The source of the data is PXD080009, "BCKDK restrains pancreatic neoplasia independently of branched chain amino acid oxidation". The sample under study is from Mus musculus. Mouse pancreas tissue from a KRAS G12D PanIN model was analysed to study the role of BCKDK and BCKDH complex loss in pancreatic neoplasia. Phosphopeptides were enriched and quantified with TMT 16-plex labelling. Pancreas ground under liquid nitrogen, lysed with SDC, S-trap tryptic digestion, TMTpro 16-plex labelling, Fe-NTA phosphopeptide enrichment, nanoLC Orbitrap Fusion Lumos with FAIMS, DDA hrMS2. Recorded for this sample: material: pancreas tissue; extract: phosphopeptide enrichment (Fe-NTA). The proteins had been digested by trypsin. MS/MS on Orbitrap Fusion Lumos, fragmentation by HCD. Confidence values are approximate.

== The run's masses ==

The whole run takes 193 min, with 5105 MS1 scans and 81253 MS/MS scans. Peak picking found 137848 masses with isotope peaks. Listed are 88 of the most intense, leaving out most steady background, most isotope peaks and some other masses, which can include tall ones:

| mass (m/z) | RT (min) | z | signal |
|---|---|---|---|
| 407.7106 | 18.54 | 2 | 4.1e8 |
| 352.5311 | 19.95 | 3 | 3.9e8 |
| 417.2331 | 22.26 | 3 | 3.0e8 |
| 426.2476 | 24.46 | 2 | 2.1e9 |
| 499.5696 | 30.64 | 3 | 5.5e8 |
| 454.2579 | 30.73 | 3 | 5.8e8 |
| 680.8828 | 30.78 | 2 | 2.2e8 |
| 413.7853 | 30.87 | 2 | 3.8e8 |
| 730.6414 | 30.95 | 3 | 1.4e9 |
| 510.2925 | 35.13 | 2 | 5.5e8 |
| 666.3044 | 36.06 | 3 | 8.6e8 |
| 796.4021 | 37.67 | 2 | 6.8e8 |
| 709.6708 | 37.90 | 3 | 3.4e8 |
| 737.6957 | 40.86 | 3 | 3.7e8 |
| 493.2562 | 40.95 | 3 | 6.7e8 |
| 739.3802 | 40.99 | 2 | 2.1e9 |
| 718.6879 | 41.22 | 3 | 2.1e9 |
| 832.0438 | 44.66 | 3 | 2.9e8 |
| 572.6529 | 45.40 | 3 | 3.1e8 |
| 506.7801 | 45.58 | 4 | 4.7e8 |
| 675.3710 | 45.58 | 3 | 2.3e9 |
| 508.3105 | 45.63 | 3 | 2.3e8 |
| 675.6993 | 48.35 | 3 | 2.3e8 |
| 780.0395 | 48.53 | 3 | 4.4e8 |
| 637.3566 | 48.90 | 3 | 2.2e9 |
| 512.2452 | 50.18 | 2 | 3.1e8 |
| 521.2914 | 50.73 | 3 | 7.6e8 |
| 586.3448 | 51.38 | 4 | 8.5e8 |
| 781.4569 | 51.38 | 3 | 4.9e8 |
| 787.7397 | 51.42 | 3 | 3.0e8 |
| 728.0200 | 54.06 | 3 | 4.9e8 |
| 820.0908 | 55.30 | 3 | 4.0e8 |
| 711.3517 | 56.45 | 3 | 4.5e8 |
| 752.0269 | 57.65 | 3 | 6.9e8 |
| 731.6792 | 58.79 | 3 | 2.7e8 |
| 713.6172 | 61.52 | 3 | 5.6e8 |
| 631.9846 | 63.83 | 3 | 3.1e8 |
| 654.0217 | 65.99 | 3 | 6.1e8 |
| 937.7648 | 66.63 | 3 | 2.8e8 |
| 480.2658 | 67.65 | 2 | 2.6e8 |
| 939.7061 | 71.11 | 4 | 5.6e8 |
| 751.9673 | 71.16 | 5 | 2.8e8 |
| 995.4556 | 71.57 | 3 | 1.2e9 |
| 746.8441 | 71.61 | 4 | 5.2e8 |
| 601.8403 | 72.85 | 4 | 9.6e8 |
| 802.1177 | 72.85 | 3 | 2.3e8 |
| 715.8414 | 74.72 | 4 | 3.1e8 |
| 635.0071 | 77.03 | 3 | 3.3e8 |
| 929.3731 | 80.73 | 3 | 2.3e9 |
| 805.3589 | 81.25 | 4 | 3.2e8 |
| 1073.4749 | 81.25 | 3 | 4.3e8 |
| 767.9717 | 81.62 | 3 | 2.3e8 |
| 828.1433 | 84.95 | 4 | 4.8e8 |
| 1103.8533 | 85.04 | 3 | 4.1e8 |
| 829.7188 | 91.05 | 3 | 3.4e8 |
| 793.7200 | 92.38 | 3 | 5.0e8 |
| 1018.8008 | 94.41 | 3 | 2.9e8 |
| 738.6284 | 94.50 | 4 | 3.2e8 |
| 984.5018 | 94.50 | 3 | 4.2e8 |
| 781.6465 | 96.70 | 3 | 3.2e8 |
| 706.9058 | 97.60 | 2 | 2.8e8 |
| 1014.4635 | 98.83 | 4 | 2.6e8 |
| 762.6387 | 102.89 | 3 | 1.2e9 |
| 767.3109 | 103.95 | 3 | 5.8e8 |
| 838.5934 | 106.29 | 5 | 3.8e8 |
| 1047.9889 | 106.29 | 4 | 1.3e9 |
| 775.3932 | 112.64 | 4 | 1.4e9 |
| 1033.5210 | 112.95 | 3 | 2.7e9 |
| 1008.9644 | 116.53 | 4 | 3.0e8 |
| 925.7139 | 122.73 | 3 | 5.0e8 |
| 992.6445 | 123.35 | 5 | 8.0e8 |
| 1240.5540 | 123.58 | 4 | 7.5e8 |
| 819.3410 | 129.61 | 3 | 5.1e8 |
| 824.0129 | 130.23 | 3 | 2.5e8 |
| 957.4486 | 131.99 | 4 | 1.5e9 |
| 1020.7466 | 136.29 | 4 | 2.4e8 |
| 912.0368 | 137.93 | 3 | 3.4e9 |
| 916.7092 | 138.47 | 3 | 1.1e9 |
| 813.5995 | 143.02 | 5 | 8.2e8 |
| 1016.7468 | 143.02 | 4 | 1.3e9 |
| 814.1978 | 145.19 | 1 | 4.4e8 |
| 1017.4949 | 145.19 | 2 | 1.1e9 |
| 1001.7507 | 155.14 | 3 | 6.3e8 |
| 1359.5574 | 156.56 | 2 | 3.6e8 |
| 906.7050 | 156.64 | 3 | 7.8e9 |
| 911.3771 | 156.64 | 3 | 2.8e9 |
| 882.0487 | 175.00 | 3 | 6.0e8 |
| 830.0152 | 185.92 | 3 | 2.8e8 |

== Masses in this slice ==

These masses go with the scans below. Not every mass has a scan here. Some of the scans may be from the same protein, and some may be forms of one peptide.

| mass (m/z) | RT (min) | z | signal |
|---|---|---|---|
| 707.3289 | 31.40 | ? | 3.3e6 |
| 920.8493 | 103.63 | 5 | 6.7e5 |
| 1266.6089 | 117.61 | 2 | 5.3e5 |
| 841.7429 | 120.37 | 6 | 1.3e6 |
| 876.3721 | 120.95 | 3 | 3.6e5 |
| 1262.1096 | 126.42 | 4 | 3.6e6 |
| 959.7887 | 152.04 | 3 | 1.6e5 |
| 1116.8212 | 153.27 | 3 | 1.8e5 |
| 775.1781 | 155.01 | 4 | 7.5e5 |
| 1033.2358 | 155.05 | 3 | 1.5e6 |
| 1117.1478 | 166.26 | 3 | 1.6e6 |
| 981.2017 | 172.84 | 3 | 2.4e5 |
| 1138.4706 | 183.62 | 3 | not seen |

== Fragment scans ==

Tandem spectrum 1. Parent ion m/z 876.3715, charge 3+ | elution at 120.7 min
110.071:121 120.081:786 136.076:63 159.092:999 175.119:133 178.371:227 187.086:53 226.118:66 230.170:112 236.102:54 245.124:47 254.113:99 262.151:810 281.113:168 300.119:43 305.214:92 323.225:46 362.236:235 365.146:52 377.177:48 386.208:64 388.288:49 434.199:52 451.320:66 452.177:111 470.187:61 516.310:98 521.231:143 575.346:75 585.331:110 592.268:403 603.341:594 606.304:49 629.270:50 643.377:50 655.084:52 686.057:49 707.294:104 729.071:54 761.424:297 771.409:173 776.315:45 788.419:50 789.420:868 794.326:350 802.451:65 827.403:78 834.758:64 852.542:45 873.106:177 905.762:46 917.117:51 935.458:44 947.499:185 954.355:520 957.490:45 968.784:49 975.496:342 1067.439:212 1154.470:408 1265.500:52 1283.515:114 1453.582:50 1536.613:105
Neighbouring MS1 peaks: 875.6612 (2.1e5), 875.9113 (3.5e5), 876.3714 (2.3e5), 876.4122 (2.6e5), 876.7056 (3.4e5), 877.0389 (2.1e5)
Fragment assignments: 175.119 [y1+ +R] | 262.151 [y2+ +S] | 377.177 [y3+ +D] | 434.199 [y4+ +G] | 521.231 [y5+ +S] | 592.268 [y6+ +A] | 707.294 [y7+ +D] | 794.326 [y8+ +S] | 954.355 [y9+ +C(+57.02)] | 1067.439 [y10+ +L] | 1154.470 [y11+ +S] | 1283.515 [y12+ +E] | 362.236 [b1+ +(+304.21)-G] | 516.310 [b3+ +PG] | 603.341 [b4+ +S] | 789.420 [b5+ +W] | 975.496 [b6+ +W] | 245.124 [y2-NH3+] | 776.315 [y8-H2O+] | 1265.500 [y12-H2O+] | 1453.582 [y14-H3PO4+] | 585.331 [b4-H2O+] | 771.409 [b5-H2O+] | 957.490 [b6-H2O+] | 575.346 [a4+] | 761.424 [a5+] | 947.499 [a6+] | 159.092 [W immonium] | 305.214 [tag ion]
Best match: (+304.21)-GPGSWWTS(+79.97)TESLC(+57.02)SDASGDSR (tentative, 60%); (+304.21)-GPGSWWT(+79.97)STESLC(+57.02)SDASGDSR (speculative, 25%); (+304.21)-GPGSWWTST(+79.97)ESLC(+57.02)SDASGDSR (speculative, 15%)
Protein: KN motif and ankyrin repeat domain-containing protein 2 (Kank2, Q8BX02)

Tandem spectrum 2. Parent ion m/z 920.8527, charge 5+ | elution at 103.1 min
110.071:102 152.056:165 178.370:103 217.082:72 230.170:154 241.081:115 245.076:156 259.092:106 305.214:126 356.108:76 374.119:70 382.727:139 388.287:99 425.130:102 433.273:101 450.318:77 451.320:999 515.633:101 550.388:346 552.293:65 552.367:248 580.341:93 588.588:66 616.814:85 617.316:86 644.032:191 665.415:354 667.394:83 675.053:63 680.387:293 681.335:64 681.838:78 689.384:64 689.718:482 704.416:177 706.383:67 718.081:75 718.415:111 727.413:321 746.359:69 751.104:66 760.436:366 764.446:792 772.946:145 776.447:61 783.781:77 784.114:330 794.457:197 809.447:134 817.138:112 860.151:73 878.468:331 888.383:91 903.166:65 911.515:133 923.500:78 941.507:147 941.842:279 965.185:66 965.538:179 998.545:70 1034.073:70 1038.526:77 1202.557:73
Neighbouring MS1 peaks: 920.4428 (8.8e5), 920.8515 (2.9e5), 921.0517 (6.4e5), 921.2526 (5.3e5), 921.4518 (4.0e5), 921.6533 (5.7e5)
Fragment assignments: 451.320 [y1+ +K(+304.21)] | 550.388 [y2+ +V] | 665.415 [y3+ +D] | 794.457 [y4+ +E] | 923.500 [y5+ +E] | 1038.526 [y6+ +D] | 704.416 [b8++] | 772.946 [b9++ +H] | 515.633 [b9+++] | 965.538 [b13++] | 644.032 [b13+++] | 1034.073 [b14++ +H] | 689.718 [b14+++] | 727.413 [b15+++ +L] | 760.436 [b16+++ +V] | 784.114 [b17+++ +A] | 817.138 [b18+++ +V] | 860.151 [b19+++ +E] | 903.166 [b20+++ +E] | 941.507 [b21+++ +D] | 965.185 [b22+++ +A] | 776.447 [y4-H2O+] | 217.082 [int. ED-CO] | 241.081 [int. EE-H2O] | 245.076 [int. ED] | 259.092 [int. EE] | 356.108 [int. EED-H2O] | 374.119 [int. EED] | 110.071 [H immonium] | 305.214 [tag ion] | 941.842 [b21+++ iso1]
Best match: (+304.21)-LK(+304.21)C(+57.02)GSGPVHISGQHLVAVEEDAES(+79.97)EDEDEEDVK(+304.21) (good, 95%)
Protein: Nucleophosmin (Npm1, Q61937)

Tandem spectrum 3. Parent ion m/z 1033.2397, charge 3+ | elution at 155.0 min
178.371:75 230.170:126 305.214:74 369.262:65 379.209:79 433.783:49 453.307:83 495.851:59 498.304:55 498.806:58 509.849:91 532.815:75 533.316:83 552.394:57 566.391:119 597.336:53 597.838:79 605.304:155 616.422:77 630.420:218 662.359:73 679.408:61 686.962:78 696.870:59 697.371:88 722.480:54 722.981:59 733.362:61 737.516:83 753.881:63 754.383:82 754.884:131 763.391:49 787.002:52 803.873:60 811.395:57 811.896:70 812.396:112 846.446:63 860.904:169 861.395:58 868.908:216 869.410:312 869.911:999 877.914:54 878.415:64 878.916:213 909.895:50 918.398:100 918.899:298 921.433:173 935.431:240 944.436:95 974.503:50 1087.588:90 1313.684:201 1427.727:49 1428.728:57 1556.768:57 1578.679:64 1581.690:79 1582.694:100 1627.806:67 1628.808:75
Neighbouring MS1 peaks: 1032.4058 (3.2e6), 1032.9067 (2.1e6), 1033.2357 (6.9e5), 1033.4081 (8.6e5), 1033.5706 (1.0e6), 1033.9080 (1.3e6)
Fragment assignments: 379.209 [y3+ +GFR] | 605.304 [y5+ +PE] | 733.362 [y6+ +Q] | 846.446 [y7+ +L] | 974.503 [y8+ +Q] | 1087.588 [y9+ +L] | 1313.684 [y11+ +PE] | 1427.727 [y12+ +N] | 1556.768 [y13+ +E] | 1627.806 [y14+ +A] | 737.516 [b1+ +(+304.21)-K(+304.21)] | 369.262 [b1++] | 679.408 [b6++] | 453.307 [b3-H3PO4++] | 509.849 [b4-H3PO4++] | 566.391 [b5-H3PO4++] | 630.420 [b6-H3PO4++] | 686.962 [b7-H3PO4++] | 722.480 [b8-H3PO4++] | 787.002 [b9-H3PO4++] | 305.214 [tag ion] | 722.981 [b8-H3PO4++ iso1] | 1428.728 [y12+ iso1] | 1628.808 [y14+ iso1]
Best match: (+304.21)-K(+304.21)VS(+79.97)LLQIAENPELQLQPEGFR (firm, 99%)
Protein: Kelch domain-containing protein 7A (Klhdc7a, A2APT9)

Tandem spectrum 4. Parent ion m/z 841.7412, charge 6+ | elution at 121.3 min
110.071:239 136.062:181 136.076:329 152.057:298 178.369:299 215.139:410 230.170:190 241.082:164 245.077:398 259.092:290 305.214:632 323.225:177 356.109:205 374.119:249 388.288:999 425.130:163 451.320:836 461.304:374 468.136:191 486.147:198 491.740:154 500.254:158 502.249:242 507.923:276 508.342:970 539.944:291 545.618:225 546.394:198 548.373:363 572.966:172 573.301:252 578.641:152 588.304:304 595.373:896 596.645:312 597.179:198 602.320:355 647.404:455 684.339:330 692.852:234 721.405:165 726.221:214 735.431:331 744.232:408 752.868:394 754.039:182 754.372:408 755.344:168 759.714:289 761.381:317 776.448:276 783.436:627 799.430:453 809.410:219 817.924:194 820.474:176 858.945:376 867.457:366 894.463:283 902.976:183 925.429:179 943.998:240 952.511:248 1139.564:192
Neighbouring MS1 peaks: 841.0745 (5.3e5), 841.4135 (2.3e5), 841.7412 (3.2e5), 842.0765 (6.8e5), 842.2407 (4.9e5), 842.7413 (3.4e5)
Fragment assignments: 451.320 [y1+ +K(+304.21)] | 508.342 [y2+ +G] | 595.373 [y3+ +S] | 783.436 [y5+ +GM] | 500.254 [b7++] | 692.852 [b11++] | 761.381 [b12++ +H] | 507.923 [b12+++] | 817.924 [b13++ +L] | 545.618 [b13+++] | 867.457 [b14++ +V] | 578.641 [b14+++] | 902.976 [b15++ +A] | 602.320 [b15+++] | 952.511 [b16++ +V] | 759.714 [b19+++ +EED] | 684.339 [b11-NH3++] | 752.868 [b12-NH3++] | 809.410 [b13-NH3++] | 858.945 [b14-NH3++] | 894.463 [b15-NH3++] | 943.998 [b16-NH3++] | 241.082 [int. EE-H2O] | 245.077 [int. ED] | 259.092 [int. EE] | 356.109 [int. EED-H2O] | 374.119 [int. EED] | 546.394 [int. K(+304.21)L] | 647.404 [int. DVK(+304.21)] | 776.448 [int. EDVK(+304.21)] | 110.071 [H immonium] | 305.214 [tag ion]
Best match: (+304.21)-C(+57.02)GSGPVHISGQHLVAVEEDAES(+79.97)EDEDEEDVK(+304.21)LLGMSGK(+304.21) (good, 90%)
Protein: Nucleophosmin (Npm1, Q61937)

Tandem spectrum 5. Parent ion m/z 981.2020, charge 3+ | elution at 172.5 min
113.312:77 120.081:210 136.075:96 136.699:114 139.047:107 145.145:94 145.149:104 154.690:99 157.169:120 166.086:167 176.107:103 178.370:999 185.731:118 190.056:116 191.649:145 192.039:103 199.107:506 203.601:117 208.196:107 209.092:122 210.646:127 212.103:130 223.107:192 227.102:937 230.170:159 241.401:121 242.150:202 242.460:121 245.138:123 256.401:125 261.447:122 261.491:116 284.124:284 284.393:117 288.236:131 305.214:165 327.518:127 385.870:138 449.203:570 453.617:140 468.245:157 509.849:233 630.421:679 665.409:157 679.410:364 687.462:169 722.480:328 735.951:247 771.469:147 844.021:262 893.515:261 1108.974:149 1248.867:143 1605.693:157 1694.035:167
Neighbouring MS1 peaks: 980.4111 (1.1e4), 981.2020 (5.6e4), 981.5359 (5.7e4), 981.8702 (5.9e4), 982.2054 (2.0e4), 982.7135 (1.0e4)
Fragment assignments: 166.086 [y1+ +F] | 223.107 [y2+ +G] | 449.203 [y4+ +PE] | 679.410 [b6++] | 735.951 [b7++ +I] | 771.469 [b8++ +A] | 509.849 [b4-H3PO4++] | 630.421 [b6-H3PO4++] | 722.480 [b8-H3PO4++] | 844.021 [b10-H3PO4++] | 284.124 [int. PEG] | 468.245 [int. PELQ] | 120.081 [F immonium] | 305.214 [tag ion]
Best match: (+304.21)-K(+304.21)VS(+79.97)LLQIAENPELQLQPEGF (good, 90%)
Protein: Kelch domain-containing protein 7A (Klhdc7a, A2APT9)

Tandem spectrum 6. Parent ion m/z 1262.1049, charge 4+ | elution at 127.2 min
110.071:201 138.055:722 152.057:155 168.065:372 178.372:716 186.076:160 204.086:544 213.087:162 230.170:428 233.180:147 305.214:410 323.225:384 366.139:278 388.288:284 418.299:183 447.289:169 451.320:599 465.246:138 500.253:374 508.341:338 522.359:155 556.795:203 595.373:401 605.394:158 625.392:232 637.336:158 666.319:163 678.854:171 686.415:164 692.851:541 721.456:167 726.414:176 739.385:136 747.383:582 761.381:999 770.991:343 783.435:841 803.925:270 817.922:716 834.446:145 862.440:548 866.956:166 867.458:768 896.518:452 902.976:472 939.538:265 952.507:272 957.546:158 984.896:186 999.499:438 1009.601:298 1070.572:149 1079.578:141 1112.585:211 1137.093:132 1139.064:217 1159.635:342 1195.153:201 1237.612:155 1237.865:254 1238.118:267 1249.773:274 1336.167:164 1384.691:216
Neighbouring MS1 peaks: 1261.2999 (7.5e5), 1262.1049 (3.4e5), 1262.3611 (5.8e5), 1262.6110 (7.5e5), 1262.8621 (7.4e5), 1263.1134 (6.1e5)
Same neutral mass as scan 4, in a different charge state, but 6 min later. The peaks in common include scan 4's b13++, b14++, b15++, b16++, y1+, y2+, y3+ and y5+.
Fragment assignments: 451.320 [y1+ +K(+304.21)] | 508.341 [y2+ +G] | 595.373 [y3+ +S] | 726.414 [y4+ +M] | 783.435 [y5+ +G] | 896.518 [y6+ +L] | 1009.601 [y7+ +L] | 721.456 [y8++ +K(+304.21)] | 770.991 [y9++ +V] | 957.546 [y12++ +EED] | 1079.578 [y14++ +ED] | 1137.093 [y15++ +D] | 465.246 [b1+ +(+304.21)-C(+57.02)] | 666.319 [b4+ +GSG] | 862.440 [b6+ +PV] | 999.499 [b7+ +H] | 500.253 [b7++] | 1112.585 [b8+ +I] | 556.795 [b8++] | 1384.691 [b11+ +SGQ] | 692.851 [b11++] | 761.381 [b12++ +H] | 817.922 [b13++ +L] | 867.458 [b14++ +V] | 902.976 [b15++ +A] | 952.507 [b16++ +V] | 1139.064 [b19++ +EED] | 1070.572 [y14-H2O++] | 1336.167 [y19-H3PO4++] | 834.446 [a6+] | 1237.612 [prec-H3PO4++++] | 110.071 [H immonium] | 305.214 [tag ion] | 1237.865 [prec-H3PO4++++ iso1] | 1238.118 [prec-H3PO4++++ iso2]
Best match: (+304.21)-C(+57.02)GSGPVHISGQHLVAVEEDAES(+79.97)EDEDEEDVK(+304.21)LLGMSGK(+304.21) (firm, 99%)
Protein: Nucleophosmin (Npm1, Q61937)

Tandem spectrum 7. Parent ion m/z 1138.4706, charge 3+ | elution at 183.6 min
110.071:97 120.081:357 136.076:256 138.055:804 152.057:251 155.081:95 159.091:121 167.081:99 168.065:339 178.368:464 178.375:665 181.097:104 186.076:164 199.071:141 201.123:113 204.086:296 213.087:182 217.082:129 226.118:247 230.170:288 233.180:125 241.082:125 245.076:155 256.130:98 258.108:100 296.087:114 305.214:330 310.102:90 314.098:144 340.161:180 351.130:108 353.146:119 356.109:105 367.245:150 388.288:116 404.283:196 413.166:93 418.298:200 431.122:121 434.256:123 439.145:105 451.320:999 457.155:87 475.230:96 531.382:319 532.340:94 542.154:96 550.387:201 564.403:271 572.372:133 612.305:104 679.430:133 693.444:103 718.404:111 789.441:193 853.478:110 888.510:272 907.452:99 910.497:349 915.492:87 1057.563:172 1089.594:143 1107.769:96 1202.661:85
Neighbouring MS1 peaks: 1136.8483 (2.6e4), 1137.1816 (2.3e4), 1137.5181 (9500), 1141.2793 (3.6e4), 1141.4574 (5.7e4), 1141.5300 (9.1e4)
Fragment assignments: 451.320 [y1+ +K(+304.21)] | 564.403 [y2+ +L] | 693.444 [y3+ +E] | 853.478 [y4+ +C(+57.02)] | 910.497 [y5+ +G] | 1057.563 [y6+ +F] | 340.161 [int. PQN] | 367.245 [int. PLR] | 120.081 [F immonium] | 136.076 [Y immonium] | 305.214 [tag ion]
Best match: (+42.01)-MEDS(+79.97)MDMDMS(+79.97)PLRPQNYLFGC(+57.02)ELK(+304.21) (tentative, 60%); (+42.01)-MEDSMDMDMS(+79.97)PLRPQNY(+79.97)LFGC(+57.02)ELK(+304.21) (speculative, 20%)
Protein: Nucleophosmin (Npm1, Q61937)

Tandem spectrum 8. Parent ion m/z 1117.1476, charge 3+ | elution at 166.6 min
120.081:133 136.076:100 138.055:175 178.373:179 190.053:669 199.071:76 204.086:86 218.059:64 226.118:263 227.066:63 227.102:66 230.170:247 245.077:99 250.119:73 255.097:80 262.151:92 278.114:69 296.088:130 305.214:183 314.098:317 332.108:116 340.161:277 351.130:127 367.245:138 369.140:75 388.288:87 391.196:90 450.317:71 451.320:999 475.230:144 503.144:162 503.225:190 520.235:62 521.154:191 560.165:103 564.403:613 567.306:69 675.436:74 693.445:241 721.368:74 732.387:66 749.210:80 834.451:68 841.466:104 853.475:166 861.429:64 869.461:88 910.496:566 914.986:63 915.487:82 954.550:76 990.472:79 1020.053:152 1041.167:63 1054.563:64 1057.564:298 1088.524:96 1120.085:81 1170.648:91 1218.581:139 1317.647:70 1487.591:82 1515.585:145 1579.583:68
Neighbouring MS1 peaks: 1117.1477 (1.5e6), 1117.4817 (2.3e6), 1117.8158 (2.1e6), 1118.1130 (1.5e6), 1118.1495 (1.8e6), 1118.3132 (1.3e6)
Fragment assignments: 451.320 [y1+ +K(+304.21)] | 564.403 [y2+ +L] | 693.445 [y3+ +E] | 853.475 [y4+ +C(+57.02)] | 910.496 [y5+ +G] | 1057.564 [y6+ +F] | 1170.648 [y7+ +L] | 914.986 [y12++] | 1020.053 [y14++ +PL] | 190.053 [b1+ +(+42.01)-M(+15.99)] | 521.154 [b4+ +EDS] | 675.436 [y3-H2O+] | 1054.563 [y15-H3PO4++] | 1120.085 [y16-H3PO4++] | 255.097 [b2-CH4SO+] | 503.144 [b4-H2O+] | 749.210 [b6-H2O+] | 1579.583 [b13-H3PO4+] | 218.059 [int. GC(+57.02)] | 226.118 [int. PQ] | 227.066 [int. ED-H2O] | 245.077 [int. ED] | 250.119 [int. NY-CO] | 278.114 [int. NY] | 314.098 [int. EDS-H2O] | 332.108 [int. EDS] | 340.161 [int. PQN] | 367.245 [int. PLR] | 391.196 [int. NYL] | 503.225 [int. PQNY] | 120.081 [F immonium] | 136.076 [Y immonium] | 305.214 [tag ion] | 915.487 [y12++ iso1]
Best match: (+42.01)-M(+15.99)EDSMDMDMS(+79.97)PLRPQNYLFGC(+57.02)ELK(+304.21) (firm, 99%)
Protein: Nucleophosmin (Npm1, Q61937)

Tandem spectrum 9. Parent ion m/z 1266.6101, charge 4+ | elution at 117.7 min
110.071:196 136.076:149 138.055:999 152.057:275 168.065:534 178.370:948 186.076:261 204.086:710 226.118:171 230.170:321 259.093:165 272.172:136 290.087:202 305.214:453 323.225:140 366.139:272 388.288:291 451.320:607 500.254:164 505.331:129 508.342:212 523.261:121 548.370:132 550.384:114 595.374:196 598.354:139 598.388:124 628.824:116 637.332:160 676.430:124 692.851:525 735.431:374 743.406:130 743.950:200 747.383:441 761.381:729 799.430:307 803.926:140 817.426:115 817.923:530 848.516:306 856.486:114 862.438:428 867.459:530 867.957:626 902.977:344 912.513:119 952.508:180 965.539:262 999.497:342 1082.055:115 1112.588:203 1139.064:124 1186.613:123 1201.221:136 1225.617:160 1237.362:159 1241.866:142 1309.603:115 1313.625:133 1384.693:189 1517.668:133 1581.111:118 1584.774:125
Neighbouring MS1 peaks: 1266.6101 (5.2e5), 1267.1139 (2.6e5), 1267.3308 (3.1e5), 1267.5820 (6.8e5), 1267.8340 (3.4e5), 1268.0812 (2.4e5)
Fragment assignments: 451.320 [y1+ +K(+304.21)] | 508.342 [y2+ +G] | 595.374 [y3+ +S] | 799.430 [y5+ +GM(+15.99)] | 912.513 [y6+ +L] | 965.539 [y12++] | 862.438 [b6+] | 999.497 [b7+ +H] | 500.254 [b7++] | 1112.588 [b8+ +I] | 628.824 [b10++ +SG] | 1384.693 [b11+ +Q] | 692.851 [b11++] | 761.381 [b12++ +H] | 817.923 [b13++ +L] | 867.459 [b14++ +V] | 902.977 [b15++ +A] | 952.508 [b16++ +V] | 1139.064 [b19++ +EED] | 735.431 [y5-CH4SO+] | 848.516 [y6-CH4SO+] | 110.071 [H immonium] | 305.214 [tag ion] | 867.957 [b14++ iso1]
Best match: (+304.21)-C(+57.02)GSGPVHISGQHLVAVEEDAES(+79.97)EDEDEEDVK(+304.21)LLGM(+15.99)SGK(+304.21) selected as M+2 (good, 90%)
Protein: Nucleophosmin (Npm1, Q61937)

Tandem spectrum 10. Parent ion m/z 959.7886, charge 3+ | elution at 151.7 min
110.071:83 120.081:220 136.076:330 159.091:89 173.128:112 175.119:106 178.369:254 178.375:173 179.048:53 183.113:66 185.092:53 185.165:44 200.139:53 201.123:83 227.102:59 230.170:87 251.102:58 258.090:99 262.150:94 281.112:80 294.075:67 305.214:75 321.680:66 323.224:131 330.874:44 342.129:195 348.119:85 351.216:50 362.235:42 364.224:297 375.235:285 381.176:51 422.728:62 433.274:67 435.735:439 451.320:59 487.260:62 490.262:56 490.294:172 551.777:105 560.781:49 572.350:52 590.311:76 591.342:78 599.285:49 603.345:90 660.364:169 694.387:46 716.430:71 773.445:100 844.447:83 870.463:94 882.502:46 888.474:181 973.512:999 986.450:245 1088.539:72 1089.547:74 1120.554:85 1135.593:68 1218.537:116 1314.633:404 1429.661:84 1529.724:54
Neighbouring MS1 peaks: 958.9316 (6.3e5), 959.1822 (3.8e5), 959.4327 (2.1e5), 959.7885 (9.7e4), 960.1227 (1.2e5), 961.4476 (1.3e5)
Fragment assignments: 175.119 [y1+ +R] | 262.150 [y2+ +S] | 375.235 [y3+ +I] | 490.262 [y4+ +D] | 603.345 [y5+ +L] | 716.430 [y6+ +I] | 973.512 [y8+ +PC(+57.02)] | 487.260 [y8++] | 1088.539 [y9+ +D] | 1314.633 [y11+ +PE] | 1429.661 [y12+ +D] | 362.235 [b1+ +(+304.21)-G] | 433.274 [b2+ +A] | 490.294 [b3+ +G] | 591.342 [b4+ +T] | 986.450 [b7+ +S(+79.97)LD] | 660.364 [b5-H3PO4+] | 773.445 [b6-H3PO4+] | 888.474 [b7-H3PO4+] | 1218.537 [b9-H2O+] | 173.128 [int. SL-CO] | 183.113 [int. SL-H2O] | 201.123 [int. SL] | 227.102 [int. PE] | 251.102 [int. YS] | 258.090 [int. PC(+57.02)] | 342.129 [int. DPE] | 599.285 [int. PC(+57.02)ILD] | 136.076 [Y immonium] | 305.214 [tag ion] | 1089.547 [y9+ iso1]
Best match: (+304.21)-GAGTS(+79.97)LDYSLVDPEDPC(+57.02)ILDISR (firm, 98%)
Protein: Kelch domain-containing protein 7A (Klhdc7a, A2APT9)

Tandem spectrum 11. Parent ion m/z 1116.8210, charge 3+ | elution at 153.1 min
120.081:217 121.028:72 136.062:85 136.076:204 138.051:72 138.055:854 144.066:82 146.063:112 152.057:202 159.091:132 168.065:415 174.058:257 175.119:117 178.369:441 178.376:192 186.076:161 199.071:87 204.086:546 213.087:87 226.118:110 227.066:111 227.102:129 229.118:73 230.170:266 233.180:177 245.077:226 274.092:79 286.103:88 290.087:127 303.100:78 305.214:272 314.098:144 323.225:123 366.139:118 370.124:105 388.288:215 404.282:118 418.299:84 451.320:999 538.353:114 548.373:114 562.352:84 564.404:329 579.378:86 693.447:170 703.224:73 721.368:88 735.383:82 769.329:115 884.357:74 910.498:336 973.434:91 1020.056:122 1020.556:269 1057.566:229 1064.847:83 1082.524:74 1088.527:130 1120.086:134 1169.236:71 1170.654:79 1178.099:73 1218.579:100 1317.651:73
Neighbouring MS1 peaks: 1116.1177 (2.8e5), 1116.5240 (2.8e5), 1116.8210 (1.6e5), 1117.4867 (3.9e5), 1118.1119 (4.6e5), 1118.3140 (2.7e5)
Fragment assignments: 451.320 [y1+ +K(+304.21)] | 564.404 [y2+ +L] | 693.447 [y3+ +E] | 910.498 [y5+ +GC(+57.02)] | 1057.566 [y6+ +F] | 1170.654 [y7+ +L] | 1020.056 [y14++] | 174.058 [b1+ +(+42.01)-M] | 303.100 [b2+ +E] | 1120.086 [y16-H3PO4++] | 703.224 [b6-CH4SO+] | 146.063 [a1+] | 120.081 [F immonium] | 136.076 [Y immonium] | 305.214 [tag ion] | 1020.556 [y14++ iso1]
Best match: (+42.01)-MEDSM(+15.99)DMNMS(+79.97)PLRPQNYLFGC(+57.02)ELK(+304.21) (fair, 80%)
Protein: a variant or close relative of Nucleophosmin (Npm1, Q61937), if the peptide is right

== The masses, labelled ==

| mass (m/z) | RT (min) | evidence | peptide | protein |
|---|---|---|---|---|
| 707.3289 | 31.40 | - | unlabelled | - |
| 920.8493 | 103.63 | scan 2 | (+304.21)-LK(+304.21)C(+57.02)GSGPVHISGQHLVAVEEDAES(+79.97)EDEDEEDVK(+304.21) | Npm1 |
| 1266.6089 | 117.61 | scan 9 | (+304.21)-C(+57.02)GSGPVHISGQHLVAVEEDAES(+79.97)EDEDEEDVK(+304.21)LLGM(+15.99)SGK(+304.21) selected as M+2 | Npm1 |
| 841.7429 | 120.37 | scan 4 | (+304.21)-C(+57.02)GSGPVHISGQHLVAVEEDAES(+79.97)EDEDEEDVK(+304.21)LLGMSGK(+304.21) | Npm1 |
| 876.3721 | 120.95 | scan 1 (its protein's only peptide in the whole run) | (+304.21)-GPGSWWTS(+79.97)TESLC(+57.02)SDASGDSR (site uncertain) | Kank2 (rests on one peptide) |
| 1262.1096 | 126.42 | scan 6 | (+304.21)-C(+57.02)GSGPVHISGQHLVAVEEDAES(+79.97)EDEDEEDVK(+304.21)LLGMSGK(+304.21) | Npm1 |
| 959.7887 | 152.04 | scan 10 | (+304.21)-GAGTS(+79.97)LDYSLVDPEDPC(+57.02)ILDISR | Klhdc7a |
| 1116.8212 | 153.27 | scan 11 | (+42.01)-MEDSM(+15.99)DMNMS(+79.97)PLRPQNYLFGC(+57.02)ELK(+304.21) (uncertain) | a variant or close relative of Npm1, if the peptide is right |
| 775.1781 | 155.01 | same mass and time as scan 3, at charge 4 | (+304.21)-K(+304.21)VS(+79.97)LLQIAENPELQLQPEGFR | Klhdc7a |
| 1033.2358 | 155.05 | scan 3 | (+304.21)-K(+304.21)VS(+79.97)LLQIAENPELQLQPEGFR | Klhdc7a |
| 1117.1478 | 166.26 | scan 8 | (+42.01)-M(+15.99)EDSMDMDMS(+79.97)PLRPQNYLFGC(+57.02)ELK(+304.21) | Npm1 |
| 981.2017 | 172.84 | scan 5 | (+304.21)-K(+304.21)VS(+79.97)LLQIAENPELQLQPEGF | Klhdc7a |
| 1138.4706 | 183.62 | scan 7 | (+42.01)-MEDS(+79.97)MDMDMS(+79.97)PLRPQNYLFGC(+57.02)ELK(+304.21) (site uncertain) | Npm1 |

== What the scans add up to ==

- Scans 2, 4, 6, 7, 8 and 9: 3 peptides of Nucleophosmin (Npm1, Q61937). These scans cover residues 1-24 and 102-141 of its 292 residues. Scan 11 may belong here too.
- Scans 3, 5 and 10: 3 peptides of Kelch domain-containing protein 7A (Klhdc7a, A2APT9). These scans cover residues 91-113 and 359-379 of its 773 residues.